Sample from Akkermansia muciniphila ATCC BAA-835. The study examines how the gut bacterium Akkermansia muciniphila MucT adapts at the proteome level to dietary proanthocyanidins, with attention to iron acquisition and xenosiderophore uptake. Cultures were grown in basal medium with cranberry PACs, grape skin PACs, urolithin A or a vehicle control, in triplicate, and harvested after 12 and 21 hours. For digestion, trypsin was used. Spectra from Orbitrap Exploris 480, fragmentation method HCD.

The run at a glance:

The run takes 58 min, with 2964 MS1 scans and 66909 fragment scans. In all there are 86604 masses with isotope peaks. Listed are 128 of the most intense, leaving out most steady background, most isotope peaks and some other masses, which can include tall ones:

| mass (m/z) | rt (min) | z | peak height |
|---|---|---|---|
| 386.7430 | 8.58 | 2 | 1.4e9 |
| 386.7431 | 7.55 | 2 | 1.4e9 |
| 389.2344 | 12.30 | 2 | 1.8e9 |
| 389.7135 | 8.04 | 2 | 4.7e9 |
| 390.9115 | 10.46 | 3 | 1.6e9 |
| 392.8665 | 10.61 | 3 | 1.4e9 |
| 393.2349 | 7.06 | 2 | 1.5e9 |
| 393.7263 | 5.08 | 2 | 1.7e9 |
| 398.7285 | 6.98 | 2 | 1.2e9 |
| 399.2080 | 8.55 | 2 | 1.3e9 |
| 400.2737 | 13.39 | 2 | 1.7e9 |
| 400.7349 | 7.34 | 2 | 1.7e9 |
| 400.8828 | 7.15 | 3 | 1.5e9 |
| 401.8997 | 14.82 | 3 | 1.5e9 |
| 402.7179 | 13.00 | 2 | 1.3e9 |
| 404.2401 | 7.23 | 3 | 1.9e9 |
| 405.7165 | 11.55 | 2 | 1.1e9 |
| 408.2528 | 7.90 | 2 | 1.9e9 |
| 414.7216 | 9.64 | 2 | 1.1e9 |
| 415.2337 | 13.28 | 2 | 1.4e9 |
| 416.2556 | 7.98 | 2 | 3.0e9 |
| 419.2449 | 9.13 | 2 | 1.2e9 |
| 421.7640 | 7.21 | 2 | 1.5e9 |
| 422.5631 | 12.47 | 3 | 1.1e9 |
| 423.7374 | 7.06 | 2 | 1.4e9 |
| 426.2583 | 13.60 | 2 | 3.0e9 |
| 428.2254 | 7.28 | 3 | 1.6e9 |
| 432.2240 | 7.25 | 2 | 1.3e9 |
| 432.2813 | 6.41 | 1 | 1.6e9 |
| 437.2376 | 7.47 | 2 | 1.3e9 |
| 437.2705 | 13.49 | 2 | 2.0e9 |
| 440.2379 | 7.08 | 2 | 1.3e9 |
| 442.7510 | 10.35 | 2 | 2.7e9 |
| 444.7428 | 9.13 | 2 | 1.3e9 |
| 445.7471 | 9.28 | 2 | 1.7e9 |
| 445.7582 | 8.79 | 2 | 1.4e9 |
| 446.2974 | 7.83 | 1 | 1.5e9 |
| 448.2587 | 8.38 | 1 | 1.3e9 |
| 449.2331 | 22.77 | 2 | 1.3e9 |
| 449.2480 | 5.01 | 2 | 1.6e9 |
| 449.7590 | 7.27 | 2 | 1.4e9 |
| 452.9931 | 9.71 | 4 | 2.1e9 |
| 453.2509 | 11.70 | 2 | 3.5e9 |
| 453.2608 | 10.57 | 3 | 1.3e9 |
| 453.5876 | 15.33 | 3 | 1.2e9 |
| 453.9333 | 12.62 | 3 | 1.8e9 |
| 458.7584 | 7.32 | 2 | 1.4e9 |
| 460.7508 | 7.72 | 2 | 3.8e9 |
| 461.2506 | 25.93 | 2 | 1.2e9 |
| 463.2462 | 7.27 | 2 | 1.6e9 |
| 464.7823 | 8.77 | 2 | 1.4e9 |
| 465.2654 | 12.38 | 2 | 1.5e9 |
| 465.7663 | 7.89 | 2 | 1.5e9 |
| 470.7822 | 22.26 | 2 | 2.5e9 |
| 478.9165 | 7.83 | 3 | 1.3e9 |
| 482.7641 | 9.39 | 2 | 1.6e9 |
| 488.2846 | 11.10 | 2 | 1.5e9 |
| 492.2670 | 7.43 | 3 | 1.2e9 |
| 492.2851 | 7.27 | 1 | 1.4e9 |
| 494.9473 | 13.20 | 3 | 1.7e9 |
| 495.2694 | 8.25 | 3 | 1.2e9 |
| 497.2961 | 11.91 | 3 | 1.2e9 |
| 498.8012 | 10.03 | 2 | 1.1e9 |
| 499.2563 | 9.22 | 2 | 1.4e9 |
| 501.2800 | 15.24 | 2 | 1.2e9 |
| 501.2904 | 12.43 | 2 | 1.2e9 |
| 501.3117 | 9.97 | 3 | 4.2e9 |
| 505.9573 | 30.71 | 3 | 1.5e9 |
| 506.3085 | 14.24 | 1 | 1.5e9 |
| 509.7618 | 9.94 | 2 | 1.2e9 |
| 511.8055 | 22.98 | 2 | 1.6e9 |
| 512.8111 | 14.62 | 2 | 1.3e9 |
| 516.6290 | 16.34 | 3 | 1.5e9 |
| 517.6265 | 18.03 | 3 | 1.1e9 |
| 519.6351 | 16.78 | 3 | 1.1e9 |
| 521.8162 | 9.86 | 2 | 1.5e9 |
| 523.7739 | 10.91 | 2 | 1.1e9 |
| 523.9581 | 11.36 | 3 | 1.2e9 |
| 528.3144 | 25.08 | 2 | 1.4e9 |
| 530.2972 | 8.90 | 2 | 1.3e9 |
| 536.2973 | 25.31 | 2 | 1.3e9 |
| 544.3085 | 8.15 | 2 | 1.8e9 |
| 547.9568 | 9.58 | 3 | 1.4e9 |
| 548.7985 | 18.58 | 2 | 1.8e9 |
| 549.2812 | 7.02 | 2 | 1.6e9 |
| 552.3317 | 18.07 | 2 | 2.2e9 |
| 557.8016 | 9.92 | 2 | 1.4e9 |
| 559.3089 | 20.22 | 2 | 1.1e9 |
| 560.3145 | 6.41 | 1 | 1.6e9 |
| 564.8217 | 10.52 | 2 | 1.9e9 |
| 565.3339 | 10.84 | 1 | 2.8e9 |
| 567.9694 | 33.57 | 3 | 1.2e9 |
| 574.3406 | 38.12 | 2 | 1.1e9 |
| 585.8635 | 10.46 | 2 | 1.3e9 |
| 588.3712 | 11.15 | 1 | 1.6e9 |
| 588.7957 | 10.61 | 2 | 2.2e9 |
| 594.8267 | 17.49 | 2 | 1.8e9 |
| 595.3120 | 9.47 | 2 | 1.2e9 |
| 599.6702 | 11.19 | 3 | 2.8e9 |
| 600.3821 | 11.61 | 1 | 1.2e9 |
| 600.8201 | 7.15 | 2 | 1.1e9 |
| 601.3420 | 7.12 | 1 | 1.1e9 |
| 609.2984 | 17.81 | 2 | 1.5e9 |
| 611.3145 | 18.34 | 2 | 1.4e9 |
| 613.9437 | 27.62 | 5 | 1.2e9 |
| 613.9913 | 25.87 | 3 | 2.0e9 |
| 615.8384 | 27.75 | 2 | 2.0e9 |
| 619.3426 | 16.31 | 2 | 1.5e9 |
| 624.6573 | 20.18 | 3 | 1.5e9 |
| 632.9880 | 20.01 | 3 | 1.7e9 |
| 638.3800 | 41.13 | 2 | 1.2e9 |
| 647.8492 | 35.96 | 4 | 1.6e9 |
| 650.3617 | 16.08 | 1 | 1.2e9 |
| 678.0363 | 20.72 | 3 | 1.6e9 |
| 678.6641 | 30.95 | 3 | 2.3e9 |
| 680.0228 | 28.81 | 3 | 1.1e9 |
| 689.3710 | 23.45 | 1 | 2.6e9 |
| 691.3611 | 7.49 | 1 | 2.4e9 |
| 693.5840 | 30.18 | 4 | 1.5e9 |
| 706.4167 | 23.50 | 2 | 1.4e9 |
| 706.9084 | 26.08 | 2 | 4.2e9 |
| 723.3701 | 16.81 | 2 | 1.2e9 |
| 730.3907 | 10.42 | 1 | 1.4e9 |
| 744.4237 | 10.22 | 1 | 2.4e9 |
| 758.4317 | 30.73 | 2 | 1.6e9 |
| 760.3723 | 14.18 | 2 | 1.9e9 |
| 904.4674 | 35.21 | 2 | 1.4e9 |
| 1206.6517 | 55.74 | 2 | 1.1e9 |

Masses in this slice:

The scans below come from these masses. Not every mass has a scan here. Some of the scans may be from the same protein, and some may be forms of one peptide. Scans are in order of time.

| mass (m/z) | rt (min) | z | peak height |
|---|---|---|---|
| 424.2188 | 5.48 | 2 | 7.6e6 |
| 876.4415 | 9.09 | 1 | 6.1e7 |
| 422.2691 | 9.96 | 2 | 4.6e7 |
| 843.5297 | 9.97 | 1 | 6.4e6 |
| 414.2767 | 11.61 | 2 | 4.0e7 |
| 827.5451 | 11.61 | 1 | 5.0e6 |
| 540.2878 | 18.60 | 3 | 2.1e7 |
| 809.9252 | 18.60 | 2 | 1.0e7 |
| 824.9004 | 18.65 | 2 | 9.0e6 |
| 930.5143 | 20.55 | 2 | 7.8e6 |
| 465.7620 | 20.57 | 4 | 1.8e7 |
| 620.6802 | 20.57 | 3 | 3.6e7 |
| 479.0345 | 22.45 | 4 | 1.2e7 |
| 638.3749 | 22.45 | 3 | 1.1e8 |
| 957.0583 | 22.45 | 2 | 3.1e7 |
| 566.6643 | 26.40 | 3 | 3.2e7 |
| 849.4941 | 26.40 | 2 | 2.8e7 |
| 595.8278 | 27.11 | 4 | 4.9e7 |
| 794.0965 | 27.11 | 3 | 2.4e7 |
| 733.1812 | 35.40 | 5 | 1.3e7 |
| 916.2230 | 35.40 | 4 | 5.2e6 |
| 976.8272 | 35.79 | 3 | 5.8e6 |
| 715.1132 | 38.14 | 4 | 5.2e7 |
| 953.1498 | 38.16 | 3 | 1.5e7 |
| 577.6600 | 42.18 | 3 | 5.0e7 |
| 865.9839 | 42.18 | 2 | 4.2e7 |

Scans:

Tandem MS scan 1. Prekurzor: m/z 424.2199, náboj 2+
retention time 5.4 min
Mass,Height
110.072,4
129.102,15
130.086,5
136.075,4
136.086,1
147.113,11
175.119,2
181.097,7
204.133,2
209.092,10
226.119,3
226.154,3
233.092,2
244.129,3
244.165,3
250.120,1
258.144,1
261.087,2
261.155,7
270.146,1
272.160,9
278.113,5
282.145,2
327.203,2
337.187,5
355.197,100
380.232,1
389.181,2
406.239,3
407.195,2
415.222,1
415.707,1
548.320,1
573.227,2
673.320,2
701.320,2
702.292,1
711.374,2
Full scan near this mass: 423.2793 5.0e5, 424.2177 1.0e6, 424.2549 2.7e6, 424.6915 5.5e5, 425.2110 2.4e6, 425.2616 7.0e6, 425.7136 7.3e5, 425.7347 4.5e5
Top candidate: KPMTEGGK (0.98)
Fragment matches:
129.102  y_1-H2O
147.113  y_1
261.155  y_3
130.086  y_1-NH3
226.154  b_2
244.129  y_3-NH3
701.320  b_7
204.133  y_2
415.707  parent-NH3^2+

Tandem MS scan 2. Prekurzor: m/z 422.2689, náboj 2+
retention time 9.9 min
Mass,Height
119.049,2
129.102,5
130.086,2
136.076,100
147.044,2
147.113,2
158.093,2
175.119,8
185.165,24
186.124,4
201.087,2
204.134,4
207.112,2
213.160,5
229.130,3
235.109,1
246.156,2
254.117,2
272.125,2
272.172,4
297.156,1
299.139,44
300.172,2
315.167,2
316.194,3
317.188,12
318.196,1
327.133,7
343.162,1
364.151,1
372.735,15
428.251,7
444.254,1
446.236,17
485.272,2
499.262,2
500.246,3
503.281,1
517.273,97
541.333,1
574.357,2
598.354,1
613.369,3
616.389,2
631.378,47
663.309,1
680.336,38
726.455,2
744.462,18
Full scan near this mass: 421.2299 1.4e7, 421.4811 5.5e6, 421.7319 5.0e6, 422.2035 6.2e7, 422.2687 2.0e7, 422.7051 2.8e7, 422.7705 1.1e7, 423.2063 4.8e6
Top candidate: VLGKELGK (0.99)
Fragment matches:
631.378  y_6
185.165  a_2
744.462  y_7
372.735  y_7^2+
428.251  y_4-H2O
213.160  b_2
129.102  y_1-H2O
204.134  y_2
186.124  y_2-H2O
613.369  y_6-H2O
316.194  y_6^2+
147.113  y_1
574.357  y_5
315.167  internal GKE
130.086  y_1-NH3
726.455  y_7-H2O
297.156  internal GKE-H2O

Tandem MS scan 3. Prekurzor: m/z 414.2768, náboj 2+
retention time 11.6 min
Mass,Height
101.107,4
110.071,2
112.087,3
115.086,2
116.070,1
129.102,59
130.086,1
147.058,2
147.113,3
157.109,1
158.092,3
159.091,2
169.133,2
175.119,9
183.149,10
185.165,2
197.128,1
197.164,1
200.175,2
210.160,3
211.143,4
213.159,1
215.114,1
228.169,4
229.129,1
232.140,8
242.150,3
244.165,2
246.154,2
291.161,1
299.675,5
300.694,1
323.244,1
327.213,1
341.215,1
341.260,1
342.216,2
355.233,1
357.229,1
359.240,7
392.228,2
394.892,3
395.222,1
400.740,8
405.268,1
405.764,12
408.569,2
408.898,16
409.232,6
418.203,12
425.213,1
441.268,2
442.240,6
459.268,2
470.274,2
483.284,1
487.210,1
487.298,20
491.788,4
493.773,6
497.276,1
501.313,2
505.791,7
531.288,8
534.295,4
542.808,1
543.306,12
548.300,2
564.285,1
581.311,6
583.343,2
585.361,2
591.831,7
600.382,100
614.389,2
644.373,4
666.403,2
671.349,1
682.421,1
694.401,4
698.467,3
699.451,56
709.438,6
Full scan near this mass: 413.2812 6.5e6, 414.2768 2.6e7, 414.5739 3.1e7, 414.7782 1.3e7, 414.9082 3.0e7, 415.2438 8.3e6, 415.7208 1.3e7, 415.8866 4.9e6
Top candidate: KVLQLAR (0.99)
Fragment matches:
600.382  y_5
699.451  y_6
487.298  y_4
405.764  parent-NH3^2+
175.119  y_1
359.240  y_3
228.169  b_2
211.143  b_2-NH3
101.107  a_1
210.160  b_2-H2O
112.087  R-NH3 immonium
158.092  y_1-NH3
242.150  internal LQ
246.154  y_2
342.216  y_3-NH3
200.175  a_2
470.274  y_4-NH3
185.165  internal VL-CO
682.421  y_6-NH3
355.233  internal LQL
405.268  parent-H2O^2+
323.244  b_3-H2O
213.159  internal VL
229.129  y_2-NH3
341.215  internal VLQ
300.694  y_5^2+
157.109  y_1-H2O
Further peaks fit a co-eluting peptide: RVADRLIGEGR (3+, m/z 414.57): y_2 232.140, b_3 327.213, y_4 418.203, b_4 442.240, y_5 531.288, y_6 644.373

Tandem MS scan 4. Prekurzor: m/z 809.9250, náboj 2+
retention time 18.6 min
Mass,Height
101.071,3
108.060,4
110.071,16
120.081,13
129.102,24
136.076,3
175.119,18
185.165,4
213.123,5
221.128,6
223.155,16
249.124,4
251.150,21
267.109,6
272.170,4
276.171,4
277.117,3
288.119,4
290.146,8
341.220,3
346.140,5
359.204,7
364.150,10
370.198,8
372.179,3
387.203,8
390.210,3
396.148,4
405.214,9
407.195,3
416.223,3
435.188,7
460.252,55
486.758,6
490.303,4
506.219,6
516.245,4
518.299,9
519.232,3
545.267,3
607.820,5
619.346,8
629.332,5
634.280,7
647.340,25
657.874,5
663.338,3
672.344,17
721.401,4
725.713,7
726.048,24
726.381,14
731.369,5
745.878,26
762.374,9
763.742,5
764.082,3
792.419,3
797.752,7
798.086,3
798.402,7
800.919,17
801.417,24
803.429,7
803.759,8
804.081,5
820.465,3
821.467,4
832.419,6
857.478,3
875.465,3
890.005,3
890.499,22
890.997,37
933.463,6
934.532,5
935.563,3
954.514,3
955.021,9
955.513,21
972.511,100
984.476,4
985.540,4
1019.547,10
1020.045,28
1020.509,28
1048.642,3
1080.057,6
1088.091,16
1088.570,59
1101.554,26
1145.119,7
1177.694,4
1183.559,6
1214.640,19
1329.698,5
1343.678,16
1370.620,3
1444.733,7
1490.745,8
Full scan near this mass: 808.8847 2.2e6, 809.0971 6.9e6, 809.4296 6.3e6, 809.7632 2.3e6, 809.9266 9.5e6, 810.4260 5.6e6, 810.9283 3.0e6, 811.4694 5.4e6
Top candidate: KFELEPIKQSEDR (0.99)
Fragment matches:
972.511  y_8
745.878  y_12^2+
1101.554  y_9
647.340  b_5
801.417  parent-NH3^2+
1214.640  y_10
175.119  y_1
800.919  parent-H2O^2+
672.344  y_11^2+
1343.678  y_11
726.381  b_6-H2O
120.081  F immonium
762.374  y_6
405.214  b_3
518.299  b_4
290.146  y_2
387.203  b_3-H2O
619.346  a_5
1490.745  y_12
634.280  y_5
1444.733  b_12
486.758  y_8^2+
506.219  y_4
1329.698  b_11
629.332  b_5-H2O
607.820  y_10^2+
276.171  b_2
490.303  a_4
857.478  b_7
875.465  y_7
372.179  internal ELE
101.071  Q immonium
663.338  y_11-H2O^2+

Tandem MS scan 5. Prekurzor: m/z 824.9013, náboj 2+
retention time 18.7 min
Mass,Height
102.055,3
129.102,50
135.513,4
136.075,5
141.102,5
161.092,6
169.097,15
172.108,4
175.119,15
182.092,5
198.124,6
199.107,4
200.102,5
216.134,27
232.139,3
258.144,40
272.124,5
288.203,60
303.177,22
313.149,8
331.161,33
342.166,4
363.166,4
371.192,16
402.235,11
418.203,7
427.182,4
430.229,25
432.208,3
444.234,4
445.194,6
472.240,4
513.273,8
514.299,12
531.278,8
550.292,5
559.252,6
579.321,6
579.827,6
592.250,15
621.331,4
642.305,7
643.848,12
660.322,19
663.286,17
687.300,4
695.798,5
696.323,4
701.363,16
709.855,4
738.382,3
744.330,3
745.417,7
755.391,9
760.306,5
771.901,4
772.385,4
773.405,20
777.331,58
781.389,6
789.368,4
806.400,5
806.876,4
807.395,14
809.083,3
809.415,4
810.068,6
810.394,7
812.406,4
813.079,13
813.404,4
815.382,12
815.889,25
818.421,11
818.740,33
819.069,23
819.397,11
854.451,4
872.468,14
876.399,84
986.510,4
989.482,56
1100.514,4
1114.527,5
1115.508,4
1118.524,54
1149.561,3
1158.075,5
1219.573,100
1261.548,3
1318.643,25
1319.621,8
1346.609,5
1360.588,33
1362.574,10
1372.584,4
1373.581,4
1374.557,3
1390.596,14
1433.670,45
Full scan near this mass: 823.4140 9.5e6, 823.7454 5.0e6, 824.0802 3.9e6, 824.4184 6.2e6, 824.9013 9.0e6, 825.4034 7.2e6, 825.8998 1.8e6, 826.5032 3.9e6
Top candidate: SKDVTEIVNAC[Propionamide]DAGR (0.90)
Fragment matches:
1219.573  y_11
876.399  y_8
777.331  y_7
989.482  y_9
1118.524  y_10
1433.670  y_13
331.161  b_3
216.134  b_2
1318.643  y_12
815.889  parent-H2O^2+
430.229  b_4
303.177  y_3
773.405  b_7
660.322  b_6
663.286  y_6
175.119  y_1
592.250  y_5
872.468  b_8
402.235  a_4
755.391  b_7-H2O
313.149  b_3-H2O
531.278  b_5
642.305  b_6-H2O
418.203  y_4
781.389  y_14^2+
198.124  b_2-H2O
445.194  internal DVTE
760.306  y_7-NH3
1100.514  y_10-H2O
199.107  b_2-NH3
986.510  b_9
772.385  y_14-H2O^2+
232.139  y_2
102.055  E immonium

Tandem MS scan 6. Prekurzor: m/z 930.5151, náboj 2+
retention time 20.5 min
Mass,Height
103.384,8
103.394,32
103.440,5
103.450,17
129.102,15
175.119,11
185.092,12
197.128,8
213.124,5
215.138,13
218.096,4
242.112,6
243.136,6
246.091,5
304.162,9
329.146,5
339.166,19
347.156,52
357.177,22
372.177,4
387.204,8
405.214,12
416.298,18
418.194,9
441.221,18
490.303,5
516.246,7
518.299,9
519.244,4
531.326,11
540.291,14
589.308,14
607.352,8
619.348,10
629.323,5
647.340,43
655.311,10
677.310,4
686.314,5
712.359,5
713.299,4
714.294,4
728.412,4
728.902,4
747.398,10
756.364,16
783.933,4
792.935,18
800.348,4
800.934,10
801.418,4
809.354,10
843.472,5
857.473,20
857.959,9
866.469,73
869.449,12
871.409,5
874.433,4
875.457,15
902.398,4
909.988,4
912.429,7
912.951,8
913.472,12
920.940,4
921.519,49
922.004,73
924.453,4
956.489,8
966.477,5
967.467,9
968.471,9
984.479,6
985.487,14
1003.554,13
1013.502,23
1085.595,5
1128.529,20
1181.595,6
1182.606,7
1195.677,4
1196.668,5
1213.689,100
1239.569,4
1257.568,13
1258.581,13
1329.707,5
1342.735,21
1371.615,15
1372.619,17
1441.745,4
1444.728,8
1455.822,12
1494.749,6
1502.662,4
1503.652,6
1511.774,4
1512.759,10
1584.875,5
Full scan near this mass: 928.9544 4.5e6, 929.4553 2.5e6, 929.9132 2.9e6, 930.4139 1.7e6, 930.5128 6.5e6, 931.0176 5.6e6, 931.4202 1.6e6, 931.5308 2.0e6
Compared with scan 4, this peptide measures about 241.18 Da heavier. Shared peaks include that scan's b_3, b_4, b_5, b_7, b_11 and b_12. Moved by the same mass: scan 4's y_1 to 416.298 (y_3 here), y_2 to 531.326 (y_4 here), y_4 to 747.398 (y_6 here), y_5 to 875.457 (y_7 here), y_6 to 1003.554 (y_8 here).
Top candidate: KFELEPIKQSEDRLK (0.99)
Fragment matches:
1213.689  y_10
866.469  y_14^2+
922.004  parent-NH3^2+
921.519  parent-H2O^2+
647.340  b_5
1342.735  y_11
857.473  b_7
792.935  y_13^2+
416.298  y_3
875.457  y_7
129.102  y_1-H2O
1003.554  y_8
215.138  internal EL-CO
1455.822  y_12
405.214  b_3
531.326  y_4
619.348  a_5
747.398  y_6
857.959  y_14-NH3^2+
518.299  b_4
387.204  b_3-H2O
607.352  y_10^2+
1444.728  b_12
243.136  internal EL
629.323  b_5-H2O
490.303  a_4
1329.707  b_11
1196.668  y_10-NH3
1584.875  y_13
1195.677  y_10-H2O
728.412  y_12^2+
783.933  y_13-H2O^2+
372.177  internal ELE
Further peaks fit a co-eluting peptide: VLPHESYSAPVTGTAPSGS (2+, m/z 928.96): y_4 347.156, y_5 418.194, y_6 519.244, y_8 677.310, b_9 984.479

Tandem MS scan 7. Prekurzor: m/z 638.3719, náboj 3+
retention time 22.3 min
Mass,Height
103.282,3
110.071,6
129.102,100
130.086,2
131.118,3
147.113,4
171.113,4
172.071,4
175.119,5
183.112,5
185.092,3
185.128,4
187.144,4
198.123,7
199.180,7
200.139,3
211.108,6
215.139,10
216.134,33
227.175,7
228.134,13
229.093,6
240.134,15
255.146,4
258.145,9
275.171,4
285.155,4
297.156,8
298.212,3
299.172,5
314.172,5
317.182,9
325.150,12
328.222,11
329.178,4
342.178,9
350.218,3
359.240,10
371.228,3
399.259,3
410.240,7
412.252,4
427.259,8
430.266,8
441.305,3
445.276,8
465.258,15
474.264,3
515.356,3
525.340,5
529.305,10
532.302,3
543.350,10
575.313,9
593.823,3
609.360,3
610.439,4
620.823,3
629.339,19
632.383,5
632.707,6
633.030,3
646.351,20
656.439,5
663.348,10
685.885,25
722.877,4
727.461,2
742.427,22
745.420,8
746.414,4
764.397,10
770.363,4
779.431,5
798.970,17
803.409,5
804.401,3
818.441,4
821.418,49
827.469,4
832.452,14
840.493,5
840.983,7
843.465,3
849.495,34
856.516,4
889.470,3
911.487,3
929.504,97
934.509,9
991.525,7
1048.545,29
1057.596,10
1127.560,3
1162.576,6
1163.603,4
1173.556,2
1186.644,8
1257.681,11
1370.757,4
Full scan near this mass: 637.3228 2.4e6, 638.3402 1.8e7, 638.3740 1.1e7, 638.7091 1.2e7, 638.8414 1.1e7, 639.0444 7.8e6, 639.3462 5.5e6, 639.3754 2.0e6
Top candidate: SKTLIIAEKPSVATDLAR (0.99)
Fragment matches:
929.504  y_9
849.495  y_16^2+
216.134  b_2
685.885  y_13^2+
742.427  y_14^2+
646.351  y_6
629.339  y_12^2+
798.970  y_15^2+
465.258  y_9^2+
240.134  internal EK-H2O
832.452  y_8
328.222  internal TLI
1257.681  y_12
1057.596  y_10
529.305  y_10^2+
215.139  internal TL
359.240  y_3
543.350  b_5
317.182  b_3
575.313  y_5
258.145  internal EK
1186.644  y_11
430.266  b_4
745.420  y_7
227.175  internal LI
840.983  y_16-NH3^2+
199.180  internal LI-CO
198.123  b_2-H2O
840.493  y_16-H2O^2+
525.340  b_5-H2O
314.172  internal IAE
656.439  b_6
175.119  y_1
299.172  b_3-H2O
187.144  internal TL-CO
1370.757  y_13
412.252  b_4-H2O
185.128  internal IA
856.516  b_8
171.113  internal VA
515.356  a_5
620.823  y_12-NH3^2+
593.823  y_11^2+
185.092  internal PS
474.264  y_4
609.360  y_17^3+
441.305  internal TLII
298.212  internal IIA
911.487  y_9-H2O
Further peaks fit a co-eluting peptide: LNGGLGTSMGLQK (2+, m/z 638.34): y_1 147.113, b_2 228.134, y_2 275.171, b_3 285.155, b_4 342.178, y_4 445.276, y_6 663.348, y_7 764.397, y_8 821.418, y_10 991.525, y_11 1048.545

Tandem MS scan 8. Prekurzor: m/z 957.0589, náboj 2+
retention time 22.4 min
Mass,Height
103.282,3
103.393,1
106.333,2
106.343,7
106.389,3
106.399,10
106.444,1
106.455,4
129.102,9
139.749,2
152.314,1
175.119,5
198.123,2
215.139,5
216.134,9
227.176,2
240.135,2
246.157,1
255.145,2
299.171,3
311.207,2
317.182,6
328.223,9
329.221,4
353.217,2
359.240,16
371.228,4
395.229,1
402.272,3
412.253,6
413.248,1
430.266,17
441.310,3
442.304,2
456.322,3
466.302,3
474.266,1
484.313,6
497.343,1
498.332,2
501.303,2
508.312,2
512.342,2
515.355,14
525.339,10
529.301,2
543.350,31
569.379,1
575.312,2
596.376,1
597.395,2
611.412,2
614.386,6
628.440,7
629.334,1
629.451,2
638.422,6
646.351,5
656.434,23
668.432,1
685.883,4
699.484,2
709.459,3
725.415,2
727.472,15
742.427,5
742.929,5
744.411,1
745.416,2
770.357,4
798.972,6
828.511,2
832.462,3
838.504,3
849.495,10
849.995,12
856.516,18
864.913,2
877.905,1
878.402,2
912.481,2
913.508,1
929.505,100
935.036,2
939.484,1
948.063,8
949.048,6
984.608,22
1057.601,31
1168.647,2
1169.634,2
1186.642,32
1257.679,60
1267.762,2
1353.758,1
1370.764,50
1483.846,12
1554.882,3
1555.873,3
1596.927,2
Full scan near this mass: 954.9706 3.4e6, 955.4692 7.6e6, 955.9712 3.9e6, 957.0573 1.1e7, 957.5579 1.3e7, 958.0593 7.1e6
The same neutral mass as scan 7, in a different charge state and at about the same time. Shared peaks include that scan's y_10^2+, y_11, y_12, y_13, y_13^2+, y_14^2+, y_15^2+ and y_16^2+.
Top candidate: SKTLIIAEKPSVATDLAR (0.99)
Fragment matches:
929.505  y_9
1257.679  y_12
1370.764  y_13
1186.642  y_11
1057.601  y_10
543.350  b_5
656.434  b_6
984.608  b_9
856.516  b_8
430.266  b_4
359.240  y_3
727.472  b_7
515.355  a_5
1483.846  y_14
849.995  y_16^2+ isotope
849.495  y_16^2+
525.339  b_5-H2O
328.223  internal TLI
216.134  b_2
628.440  a_6
317.182  b_3
412.253  b_4-H2O
798.972  y_15^2+
638.422  b_6-H2O
175.119  y_1
215.139  internal TL
742.929  y_14^2+ isotope
742.427  y_14^2+
646.351  y_6
685.883  y_13^2+
441.310  internal TLII
838.504  b_8-H2O
299.171  b_3-H2O
1555.873  b_15 isotope
402.272  a_4
709.459  b_7-H2O
1554.882  b_15
1596.927  y_15
198.123  b_2-H2O
575.312  y_5
227.176  internal LI
745.416  y_7
529.301  y_10^2+
912.481  y_9-NH3
1267.762  b_12
246.157  y_2
474.266  y_4

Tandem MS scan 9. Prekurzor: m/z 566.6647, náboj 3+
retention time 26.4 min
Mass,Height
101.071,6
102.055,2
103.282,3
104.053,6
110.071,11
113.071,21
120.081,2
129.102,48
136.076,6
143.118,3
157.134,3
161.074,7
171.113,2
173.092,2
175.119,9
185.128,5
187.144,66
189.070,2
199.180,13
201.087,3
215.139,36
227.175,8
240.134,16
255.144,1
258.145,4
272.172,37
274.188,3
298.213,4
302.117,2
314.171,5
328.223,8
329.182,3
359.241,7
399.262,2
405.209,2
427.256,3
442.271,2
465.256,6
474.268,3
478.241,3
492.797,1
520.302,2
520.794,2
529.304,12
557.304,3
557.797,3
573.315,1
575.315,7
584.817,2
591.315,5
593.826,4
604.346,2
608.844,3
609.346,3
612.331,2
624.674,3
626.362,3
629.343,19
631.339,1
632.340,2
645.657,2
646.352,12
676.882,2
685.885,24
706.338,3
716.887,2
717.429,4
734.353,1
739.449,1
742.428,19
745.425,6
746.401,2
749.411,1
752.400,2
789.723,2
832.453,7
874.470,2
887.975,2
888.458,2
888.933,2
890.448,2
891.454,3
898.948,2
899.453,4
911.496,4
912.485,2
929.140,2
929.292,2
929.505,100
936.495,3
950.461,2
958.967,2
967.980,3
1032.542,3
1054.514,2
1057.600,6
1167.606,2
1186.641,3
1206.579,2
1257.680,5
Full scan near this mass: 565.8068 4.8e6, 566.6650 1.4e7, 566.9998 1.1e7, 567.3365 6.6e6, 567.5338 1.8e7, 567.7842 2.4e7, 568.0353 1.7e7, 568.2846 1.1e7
Against scan 7, the neutral mass is about 215.12 Da lighter. Shared peaks include scan 7's y_10, y_10^2+, y_11, y_11^2+, y_12, y_12^2+, y_13^2+ and y_14^2+. Moved by the same mass: scan 7's b_4 to 215.139 (b_2 here), b_5 to 328.223 (b_3 here).
Top candidate: TLIIAEKPSVATDLAR (0.99)
Fragment matches:
929.505  y_9
187.144  a_2
215.139  b_2
685.885  y_13^2+
742.428  y_14^2+
629.343  y_12^2+
240.134  internal EK-H2O
199.180  internal LI-CO
529.304  y_10^2+
646.352  y_6
175.119  y_1
227.175  internal LI
328.223  b_3
832.453  y_8
359.241  y_3
575.315  y_5
745.425  y_7
1057.600  y_10
465.256  y_9^2+
185.128  internal IA
1257.680  y_12
314.171  internal IAE
298.213  internal IIA
258.145  internal EK
911.496  y_9-H2O
593.826  y_11^2+
1186.641  y_11
557.304  y_5-H2O
427.256  internal IIAE
329.182  internal AEK
474.268  y_4
157.134  internal IA-CO
201.087  internal AE
143.118  internal VA-CO
604.346  b_12-NH3^2+
912.485  y_9-NH3
171.113  internal VA
584.817  y_11-H2O^2+
173.092  internal AT
676.882  y_13-H2O^2+
520.302  y_10-H2O^2+
102.055  E immonium
520.794  y_10-NH3^2+

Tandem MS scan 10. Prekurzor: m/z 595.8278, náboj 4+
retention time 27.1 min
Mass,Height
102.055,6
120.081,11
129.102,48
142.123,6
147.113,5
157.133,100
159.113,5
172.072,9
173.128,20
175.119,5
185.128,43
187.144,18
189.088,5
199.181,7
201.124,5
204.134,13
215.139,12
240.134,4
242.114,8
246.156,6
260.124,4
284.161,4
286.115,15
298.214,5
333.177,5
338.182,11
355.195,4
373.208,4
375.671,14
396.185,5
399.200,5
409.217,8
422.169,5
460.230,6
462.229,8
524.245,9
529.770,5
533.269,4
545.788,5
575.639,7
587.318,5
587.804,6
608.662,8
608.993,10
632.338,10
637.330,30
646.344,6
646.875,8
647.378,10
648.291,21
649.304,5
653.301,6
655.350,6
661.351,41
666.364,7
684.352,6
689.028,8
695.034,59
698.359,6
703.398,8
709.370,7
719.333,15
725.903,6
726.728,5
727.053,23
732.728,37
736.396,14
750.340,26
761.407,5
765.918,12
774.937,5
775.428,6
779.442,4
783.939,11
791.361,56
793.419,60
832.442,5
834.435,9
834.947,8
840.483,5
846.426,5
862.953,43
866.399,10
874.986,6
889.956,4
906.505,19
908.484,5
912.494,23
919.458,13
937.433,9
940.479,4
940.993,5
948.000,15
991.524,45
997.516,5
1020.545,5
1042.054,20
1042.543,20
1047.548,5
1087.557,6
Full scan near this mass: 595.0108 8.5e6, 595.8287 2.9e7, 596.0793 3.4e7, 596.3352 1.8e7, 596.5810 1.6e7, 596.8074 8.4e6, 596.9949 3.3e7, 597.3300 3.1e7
Top candidate: AIITSAVGHLLEQKKPMTEEGK (0.99)
Fragment matches:
157.133  a_2
695.034  y_19^3+
791.361  y_7
129.102  y_1-H2O
991.524  y_18^2+
862.953  y_15^2+
185.128  b_2
661.351  y_18^3+
732.728  y_20^3+
912.494  y_16^2+
1042.054  y_19^2+
187.144  internal IT-CO
948.000  y_17^2+
204.134  y_2
919.458  y_8
765.918  y_13^2+
215.139  internal IT
608.993  y_16^3+ isotope
632.338  y_17^3+
834.435  y_14^2+
608.662  y_16^3+
242.114  internal TSA-H2O
709.370  y_12^2+
575.639  y_15^3+
460.230  y_8^2+
102.055  E immonium
333.177  y_3
396.185  y_7^2+
1047.548  y_9
189.088  internal TS
298.214  b_3
147.113  y_1
260.124  internal TSA
373.208  internal ITSA

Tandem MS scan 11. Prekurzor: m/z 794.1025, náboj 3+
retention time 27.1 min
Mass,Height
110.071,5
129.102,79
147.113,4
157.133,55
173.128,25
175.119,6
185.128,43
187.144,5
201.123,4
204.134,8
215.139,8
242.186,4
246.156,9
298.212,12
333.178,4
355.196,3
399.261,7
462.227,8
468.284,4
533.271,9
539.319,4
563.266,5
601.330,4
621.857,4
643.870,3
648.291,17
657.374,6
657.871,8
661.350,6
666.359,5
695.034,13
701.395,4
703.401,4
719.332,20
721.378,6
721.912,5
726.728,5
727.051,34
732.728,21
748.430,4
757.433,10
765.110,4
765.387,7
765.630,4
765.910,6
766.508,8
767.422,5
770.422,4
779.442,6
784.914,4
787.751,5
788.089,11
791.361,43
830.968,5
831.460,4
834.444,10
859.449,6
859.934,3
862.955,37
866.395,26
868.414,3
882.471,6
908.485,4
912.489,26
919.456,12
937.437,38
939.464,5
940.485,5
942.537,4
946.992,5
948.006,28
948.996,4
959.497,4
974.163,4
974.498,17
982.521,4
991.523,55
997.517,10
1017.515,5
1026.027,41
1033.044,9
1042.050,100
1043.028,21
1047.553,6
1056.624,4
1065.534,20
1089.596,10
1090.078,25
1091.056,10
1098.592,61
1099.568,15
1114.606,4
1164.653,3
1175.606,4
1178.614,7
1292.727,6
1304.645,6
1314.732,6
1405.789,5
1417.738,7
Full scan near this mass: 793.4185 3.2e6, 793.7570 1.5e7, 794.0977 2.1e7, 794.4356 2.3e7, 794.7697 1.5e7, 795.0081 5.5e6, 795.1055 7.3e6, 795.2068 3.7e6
Same neutral mass as scan 10, at another charge and at about the same time. Recurring here: that scan's y_14^2+, y_15^2+, y_16^2+, y_17^2+, y_18^2+, y_19^2+, y_19^3+ and y_20^3+.
Top candidate: AIITSAVGHLLEQKKPMTEEGK (0.99)
Fragment matches:
1042.050  y_19^2+
129.102  y_1-H2O
1098.592  y_20^2+
991.523  y_18^2+
157.133  a_2
185.128  b_2
791.361  y_7
862.955  y_15^2+
948.006  y_17^2+
912.489  y_16^2+
1090.078  y_20-NH3^2+
732.728  y_20^3+
695.034  y_19^3+
298.212  b_3
919.456  y_8
834.444  y_14^2+
1033.044  y_19-H2O^2+
215.139  internal IT
204.134  y_2
1417.738  y_12
399.261  b_4
765.910  y_13^2+
1304.645  y_11
1047.553  y_9
110.071  H immonium
563.266  y_5
187.144  internal IT-CO
1175.606  y_10
333.178  y_3
539.319  b_6-H2O
982.521  y_18-H2O^2+
770.422  y_21^3+
468.284  b_5-H2O
147.113  y_1

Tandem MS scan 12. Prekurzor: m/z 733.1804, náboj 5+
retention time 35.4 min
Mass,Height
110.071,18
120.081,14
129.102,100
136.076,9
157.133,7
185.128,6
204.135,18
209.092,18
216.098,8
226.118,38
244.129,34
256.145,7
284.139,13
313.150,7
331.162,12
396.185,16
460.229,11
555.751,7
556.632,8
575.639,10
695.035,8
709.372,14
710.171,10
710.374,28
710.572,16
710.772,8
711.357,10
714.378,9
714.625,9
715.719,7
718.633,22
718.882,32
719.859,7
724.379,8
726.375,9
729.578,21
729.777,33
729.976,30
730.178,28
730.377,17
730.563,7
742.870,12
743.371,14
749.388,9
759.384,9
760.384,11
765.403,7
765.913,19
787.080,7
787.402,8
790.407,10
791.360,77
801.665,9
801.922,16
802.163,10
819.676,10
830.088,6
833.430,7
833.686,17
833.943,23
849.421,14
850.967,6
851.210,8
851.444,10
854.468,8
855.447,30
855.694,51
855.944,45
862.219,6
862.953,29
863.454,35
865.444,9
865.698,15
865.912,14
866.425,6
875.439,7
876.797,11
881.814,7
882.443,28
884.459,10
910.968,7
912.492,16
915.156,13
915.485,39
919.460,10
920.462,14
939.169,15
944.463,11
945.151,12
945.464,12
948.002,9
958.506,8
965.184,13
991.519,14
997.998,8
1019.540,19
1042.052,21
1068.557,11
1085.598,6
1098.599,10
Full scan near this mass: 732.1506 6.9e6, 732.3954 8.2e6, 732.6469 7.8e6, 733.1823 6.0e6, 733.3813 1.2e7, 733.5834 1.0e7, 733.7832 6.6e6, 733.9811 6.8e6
Relative to scan 11, the neutral mass is about 1281.58 Da heavier. The peaks in common include that scan's y_13^2+, y_15^2+, y_16^2+, y_17^2+, y_18^2+, y_19^2+, y_19^3+ and y_20^2+.
Top candidate: DKSGAFYQNDRAIITSAVGHLLEQKKPMTEEGK (0.99)
Fragment matches:
129.102  y_1-H2O
791.360  y_7
915.485  b_25^3+ isotope
226.118  b_2-H2O
863.454  y_15^2+ isotope
244.129  b_2
729.777  parent-NH3^5+
729.976  parent-NH3^5+ isotope
862.953  y_15^2+
730.178  parent-NH3^5+ 2nd isotope
710.374  y_32^5+ isotope
729.578  parent-H2O^5+
1042.052  y_19^2+
1019.540  y_27^3+
765.913  y_13^2+
204.135  y_2
110.071  H immonium
730.377  parent-NH3^5+ 3rd isotope
912.492  y_16^2+
396.185  y_7^2+
710.572  y_32^5+ 2nd isotope
991.519  y_18^2+
709.372  y_12^2+
120.081  F immonium
915.156  b_25^3+
965.184  y_26^3+
331.162  b_3
460.229  y_8^2+
1068.557  y_28^3+
790.407  b_14^2+
575.639  y_15^3+
711.357  b_20^3+
710.171  y_32^5+
919.460  y_8
1098.599  y_20^2+
136.076  Y immonium
948.002  y_17^2+
216.098  internal SGA
695.035  y_19^3+
556.632  y_14^3+
997.998  b_19^2+
710.772  y_32^5+ 3rd isotope
313.150  b_3-H2O
875.439  b_16-H2O^2+
910.968  b_17-H2O^2+

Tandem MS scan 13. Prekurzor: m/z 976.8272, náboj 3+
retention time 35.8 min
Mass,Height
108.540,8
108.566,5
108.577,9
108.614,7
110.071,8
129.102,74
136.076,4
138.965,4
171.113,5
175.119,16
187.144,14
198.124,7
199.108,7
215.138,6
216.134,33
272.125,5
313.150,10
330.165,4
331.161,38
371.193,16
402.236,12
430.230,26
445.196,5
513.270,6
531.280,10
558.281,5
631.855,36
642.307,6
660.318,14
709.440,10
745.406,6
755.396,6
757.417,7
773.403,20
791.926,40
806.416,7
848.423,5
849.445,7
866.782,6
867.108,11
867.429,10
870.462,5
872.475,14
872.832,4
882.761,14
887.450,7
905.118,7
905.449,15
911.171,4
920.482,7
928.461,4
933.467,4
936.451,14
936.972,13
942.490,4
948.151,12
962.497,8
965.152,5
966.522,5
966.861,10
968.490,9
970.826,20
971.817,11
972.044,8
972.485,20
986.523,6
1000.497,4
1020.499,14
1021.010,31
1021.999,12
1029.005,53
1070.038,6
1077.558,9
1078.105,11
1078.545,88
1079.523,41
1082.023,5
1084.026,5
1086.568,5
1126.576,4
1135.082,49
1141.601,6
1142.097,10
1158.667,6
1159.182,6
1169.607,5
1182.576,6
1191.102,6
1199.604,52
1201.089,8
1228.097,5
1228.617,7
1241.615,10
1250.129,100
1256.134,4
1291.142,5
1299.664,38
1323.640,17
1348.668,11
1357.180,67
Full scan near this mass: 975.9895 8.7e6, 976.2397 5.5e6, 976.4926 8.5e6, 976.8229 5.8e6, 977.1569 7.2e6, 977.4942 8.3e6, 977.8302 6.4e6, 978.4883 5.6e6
Compared with scan 5, the neutral mass is about 1279.67 Da heavier. Recurring here: that scan's b_3, b_4, b_5, b_6, b_7, b_8, b_9 and y_1.
Top candidate: SKDVTEIVNAC[Propionamide]DAGREGELIFHNLAR (0.90)
Fragment matches:
1250.129  y_22^2+
1078.545  y_19^2+
1357.180  y_24^2+
1029.005  y_18^2+
1199.604  y_21^2+
1135.082  y_20^2+
791.926  y_14^2+
331.161  b_3
1299.664  y_23^2+
216.134  b_2
430.230  b_4
970.826  parent-H2O^3+
773.403  b_7
175.119  y_1
905.449  y_24^3+ isotope
660.318  b_6
1020.499  y_18-NH3^2+
872.475  b_8
936.451  y_16^2+
402.236  a_4
1348.668  y_24-NH3^2+
1241.615  y_22-NH3^2+
531.280  b_5
313.150  b_3-H2O
968.490  b_9-H2O
110.071  H immonium
905.118  y_24^3+
1228.617  b_22^2+
198.124  b_2-H2O
757.417  y_6
199.108  b_2-NH3
849.445  y_15^2+
642.307  b_6-H2O
986.523  b_9
1070.038  y_19-NH3^2+
755.396  b_7-H2O
513.270  b_5-H2O
866.782  y_23^3+
1191.102  y_21-NH3^2+
445.196  internal DVTE
1291.142  y_23-NH3^2+
330.165  internal VTE
1126.576  y_20-NH3^2+

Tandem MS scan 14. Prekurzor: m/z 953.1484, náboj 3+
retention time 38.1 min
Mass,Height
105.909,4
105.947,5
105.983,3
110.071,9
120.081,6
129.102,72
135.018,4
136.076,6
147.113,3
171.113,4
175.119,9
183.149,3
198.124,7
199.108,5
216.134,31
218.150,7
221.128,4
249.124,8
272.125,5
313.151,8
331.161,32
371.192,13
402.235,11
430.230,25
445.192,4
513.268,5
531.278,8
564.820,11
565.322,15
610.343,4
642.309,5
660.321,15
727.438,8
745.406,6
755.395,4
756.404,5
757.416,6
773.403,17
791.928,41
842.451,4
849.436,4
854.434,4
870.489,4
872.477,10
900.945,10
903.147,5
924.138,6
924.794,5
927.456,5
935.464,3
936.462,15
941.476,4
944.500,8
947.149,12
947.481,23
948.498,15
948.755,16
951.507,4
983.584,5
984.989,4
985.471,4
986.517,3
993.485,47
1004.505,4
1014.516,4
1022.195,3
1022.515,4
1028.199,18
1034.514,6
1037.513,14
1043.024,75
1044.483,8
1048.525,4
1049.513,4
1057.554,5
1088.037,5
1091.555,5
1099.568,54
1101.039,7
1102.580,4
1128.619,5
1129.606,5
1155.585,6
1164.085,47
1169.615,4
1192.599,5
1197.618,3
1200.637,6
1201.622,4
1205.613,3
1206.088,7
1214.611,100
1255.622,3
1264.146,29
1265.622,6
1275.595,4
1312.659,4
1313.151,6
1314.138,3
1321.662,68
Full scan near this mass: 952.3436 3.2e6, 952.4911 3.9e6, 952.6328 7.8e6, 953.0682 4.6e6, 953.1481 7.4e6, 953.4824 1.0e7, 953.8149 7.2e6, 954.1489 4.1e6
Against scan 13, this peptide measures about 71.04 Da lighter. Shared peaks include that scan's b_6, b_7, b_8, b_9, y_1, y_6, y_14^2+ and y_15^2+. Shifted by that mass, divided by the ion's charge: scan 13's y_16^2+ to 900.945, y_18^2+ to 993.485, y_19^2+ to 1043.024, y_20^2+ to 1099.568, y_21^2+ to 1164.085.
Top candidate: SKDVTEIVNACDAGREGELIFHNLAR (0.99)
Fragment matches:
1214.611  y_22^2+
1043.024  y_19^2+
1321.662  y_24^2+
1099.568  y_20^2+
1164.085  y_21^2+
993.485  y_18^2+
791.928  y_14^2+
331.161  b_3
216.134  b_2
1264.146  y_23^2+
430.230  b_4
947.481  parent-NH3^3+
773.403  b_7
660.321  b_6
936.462  y_17^2+
947.149  parent-H2O^3+
402.235  a_4
872.477  b_8
900.945  y_16^2+
175.119  y_1
110.071  H immonium
313.151  b_3-H2O
531.278  b_5
1206.088  y_22-NH3^2+
198.124  b_2-H2O
1313.151  y_24-NH3^2+
120.081  F immonium
1034.514  y_19-NH3^2+
757.416  y_6
1155.585  y_21-NH3^2+
745.406  a_7
924.138  y_25^3+
513.268  b_5-H2O
642.309  b_6-H2O
927.456  y_17-H2O^2+
199.108  b_2-NH3
756.404  y_13^2+
983.584  y_8
1057.554  b_10
984.989  y_18-NH3^2+
1275.595  b_12
755.395  b_7-H2O
445.192  internal DVTE
985.471  b_19-H2O^2+
610.343  y_5
870.489  y_7
849.436  y_15^2+
1312.659  y_24-H2O^2+
986.517  b_9
1205.613  y_22-H2O^2+
1255.622  y_23-NH3^2+

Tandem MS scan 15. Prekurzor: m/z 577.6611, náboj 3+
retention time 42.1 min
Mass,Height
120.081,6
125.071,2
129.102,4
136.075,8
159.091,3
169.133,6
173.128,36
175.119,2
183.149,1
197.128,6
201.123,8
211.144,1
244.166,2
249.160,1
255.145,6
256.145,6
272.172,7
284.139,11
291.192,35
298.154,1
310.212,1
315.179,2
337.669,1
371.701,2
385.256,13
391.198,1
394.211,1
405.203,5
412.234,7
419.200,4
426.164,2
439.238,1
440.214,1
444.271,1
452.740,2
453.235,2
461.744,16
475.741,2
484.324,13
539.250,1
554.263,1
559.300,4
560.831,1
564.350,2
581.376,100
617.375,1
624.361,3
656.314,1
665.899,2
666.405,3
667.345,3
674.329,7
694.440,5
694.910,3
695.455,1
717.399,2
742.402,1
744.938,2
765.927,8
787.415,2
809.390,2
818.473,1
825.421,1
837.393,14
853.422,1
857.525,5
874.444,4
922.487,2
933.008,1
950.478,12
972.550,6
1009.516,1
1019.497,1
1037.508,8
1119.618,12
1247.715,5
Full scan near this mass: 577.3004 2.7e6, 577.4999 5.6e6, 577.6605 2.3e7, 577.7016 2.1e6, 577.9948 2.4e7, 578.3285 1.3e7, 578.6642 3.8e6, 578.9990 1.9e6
Top candidate: SLPWKFDYLPVIPR (0.99)
Fragment matches:
581.376  y_5
173.128  a_2
291.192  y_5^2+
837.393  internal PWKFDY
484.324  y_4
385.256  y_3
1119.618  y_9
284.139  internal PW
1037.508  b_8
136.075  Y immonium
765.927  y_12^2+
201.123  b_2
272.172  y_2
412.234  internal PWK
674.329  internal PWKFD
120.081  F immonium
256.145  internal PW-CO
255.145  y_2-NH3
972.550  y_8
197.128  internal PV
169.133  internal PV-CO
857.525  y_7
1247.715  y_10
874.444  b_7
559.300  internal PWKF
624.361  y_10^2+
159.091  W immonium
371.701  b_6-NH3^2+
175.119  y_1
315.179  internal WK
717.399  y_11^2+
426.164  internal FDY
564.350  y_5-NH3
1009.516  a_8
1019.497  b_8-H2O
183.149  internal LP-CO
391.198  internal KFD
554.263  internal KFDY
539.250  internal FDYL
310.212  internal LPV
211.144  internal LP

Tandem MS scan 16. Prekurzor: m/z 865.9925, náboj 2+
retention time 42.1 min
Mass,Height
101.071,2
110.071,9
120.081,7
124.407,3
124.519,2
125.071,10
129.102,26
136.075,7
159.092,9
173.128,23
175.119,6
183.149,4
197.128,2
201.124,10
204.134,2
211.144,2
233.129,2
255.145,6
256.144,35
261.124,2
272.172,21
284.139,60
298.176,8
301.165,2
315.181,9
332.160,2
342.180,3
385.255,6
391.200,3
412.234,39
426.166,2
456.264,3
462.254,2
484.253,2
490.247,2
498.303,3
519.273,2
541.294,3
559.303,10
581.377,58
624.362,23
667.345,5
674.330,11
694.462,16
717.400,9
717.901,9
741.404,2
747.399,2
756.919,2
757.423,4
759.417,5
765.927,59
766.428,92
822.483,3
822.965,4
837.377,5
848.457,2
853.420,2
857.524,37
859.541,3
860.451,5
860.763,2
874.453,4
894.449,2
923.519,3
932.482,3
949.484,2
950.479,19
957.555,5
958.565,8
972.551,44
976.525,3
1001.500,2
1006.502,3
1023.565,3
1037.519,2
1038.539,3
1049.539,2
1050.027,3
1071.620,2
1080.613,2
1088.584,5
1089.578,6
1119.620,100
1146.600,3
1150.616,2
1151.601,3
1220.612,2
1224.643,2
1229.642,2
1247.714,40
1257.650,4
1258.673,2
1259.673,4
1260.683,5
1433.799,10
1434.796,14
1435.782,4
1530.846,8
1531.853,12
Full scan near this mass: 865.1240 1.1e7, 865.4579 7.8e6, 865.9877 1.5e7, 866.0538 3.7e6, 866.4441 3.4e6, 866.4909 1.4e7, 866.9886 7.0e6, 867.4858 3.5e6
The same neutral mass as scan 15, in a different charge state and at about the same time. The peaks in common include scan 15's y_5, y_7, y_8, y_9, y_10, y_10^2+, y_11^2+ and y_12^2+.
Top candidate: SLPWKFDYLPVIPR (0.90)
Fragment matches:
1119.620  y_9
766.428  y_12^2+ isotope
284.139  internal PW
765.927  y_12^2+
581.377  y_5
972.551  y_8
1247.714  y_10
412.234  internal PWK
857.524  y_7
256.144  internal PW-CO
624.362  y_10^2+
173.128  a_2
272.172  y_2
694.462  y_6
1434.796  y_11 isotope
1531.853  y_12 isotope
674.330  internal PWKFD
1433.799  y_11
559.303  internal PWKF
201.124  b_2
159.092  W immonium
315.181  internal WK
717.901  y_11^2+ isotope
717.400  y_11^2+
1530.846  y_12
298.176  b_3
120.081  F immonium
136.075  Y immonium
385.255  y_3
175.119  y_1
255.145  y_2-NH3
759.417  b_6
757.423  y_12-H2O^2+ isotope
874.453  b_7
183.149  internal LP-CO
391.200  internal KFD
756.919  y_12-H2O^2+
1037.519  b_8
197.128  internal PV
211.144  internal LP
741.404  b_6-H2O
484.253  b_4
426.166  internal FDY
1229.642  b_10-H2O

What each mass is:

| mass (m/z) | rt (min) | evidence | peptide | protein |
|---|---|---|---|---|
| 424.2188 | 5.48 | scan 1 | KPMTEGGK | a variant or close relative of DNA topoisomerase (B2UQJ6) |
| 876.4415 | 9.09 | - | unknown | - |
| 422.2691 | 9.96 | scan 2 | VLGKELGK | DNA topoisomerase (B2UQJ6) |
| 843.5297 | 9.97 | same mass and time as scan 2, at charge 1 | VLGKELGK | DNA topoisomerase (B2UQJ6) |
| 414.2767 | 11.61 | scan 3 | KVLQLAR | DNA topoisomerase (B2UQJ6) |
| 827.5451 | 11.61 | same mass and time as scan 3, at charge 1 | KVLQLAR | DNA topoisomerase (B2UQJ6) |
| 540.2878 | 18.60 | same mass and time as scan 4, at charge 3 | KFELEPIKQSEDR | DNA topoisomerase (B2UQJ6) |
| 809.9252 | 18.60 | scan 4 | KFELEPIKQSEDR | DNA topoisomerase (B2UQJ6) |
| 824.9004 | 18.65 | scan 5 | SKDVTEIVNAC[Propionamide]DAGR | DNA topoisomerase (B2UQJ6) |
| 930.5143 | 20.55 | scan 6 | KFELEPIKQSEDRLK | DNA topoisomerase (B2UQJ6) |
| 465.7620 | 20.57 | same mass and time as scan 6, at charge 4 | KFELEPIKQSEDRLK | DNA topoisomerase (B2UQJ6) |
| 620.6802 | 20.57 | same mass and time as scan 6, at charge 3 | KFELEPIKQSEDRLK | DNA topoisomerase (B2UQJ6) |
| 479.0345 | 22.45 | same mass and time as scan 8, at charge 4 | SKTLIIAEKPSVATDLAR | DNA topoisomerase (B2UQJ6) |
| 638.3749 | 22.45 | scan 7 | SKTLIIAEKPSVATDLAR | DNA topoisomerase (B2UQJ6) |
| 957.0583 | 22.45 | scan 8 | SKTLIIAEKPSVATDLAR | DNA topoisomerase (B2UQJ6) |
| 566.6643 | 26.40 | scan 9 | TLIIAEKPSVATDLAR | DNA topoisomerase (B2UQJ6) |
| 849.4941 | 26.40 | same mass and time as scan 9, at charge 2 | TLIIAEKPSVATDLAR | DNA topoisomerase (B2UQJ6) |
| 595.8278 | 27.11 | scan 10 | AIITSAVGHLLEQKKPMTEEGK | DNA topoisomerase (B2UQJ6) |
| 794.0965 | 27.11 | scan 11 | AIITSAVGHLLEQKKPMTEEGK | DNA topoisomerase (B2UQJ6) |
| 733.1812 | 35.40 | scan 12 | DKSGAFYQNDRAIITSAVGHLLEQKKPMTEEGK | DNA topoisomerase (B2UQJ6) |
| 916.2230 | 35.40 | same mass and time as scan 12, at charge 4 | DKSGAFYQNDRAIITSAVGHLLEQKKPMTEEGK | DNA topoisomerase (B2UQJ6) |
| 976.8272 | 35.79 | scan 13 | SKDVTEIVNAC[Propionamide]DAGREGELIFHNLAR | DNA topoisomerase (B2UQJ6) |
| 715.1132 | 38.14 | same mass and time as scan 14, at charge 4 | SKDVTEIVNACDAGREGELIFHNLAR | DNA topoisomerase (B2UQJ6) |
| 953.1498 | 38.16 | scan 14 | SKDVTEIVNACDAGREGELIFHNLAR | DNA topoisomerase (B2UQJ6) |
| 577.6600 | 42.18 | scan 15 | SLPWKFDYLPVIPR | DNA topoisomerase (B2UQJ6) |
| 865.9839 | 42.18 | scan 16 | SLPWKFDYLPVIPR | DNA topoisomerase (B2UQJ6) |

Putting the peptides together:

- Scans 1, 2, 3, 4, 5, 6, 7, 8, 9, 10, 11, 12, 13, 14, 15 and 16: 12 peptides of DNA topoisomerase (Amuc_0898, B2UQJ6) or of its close relatives.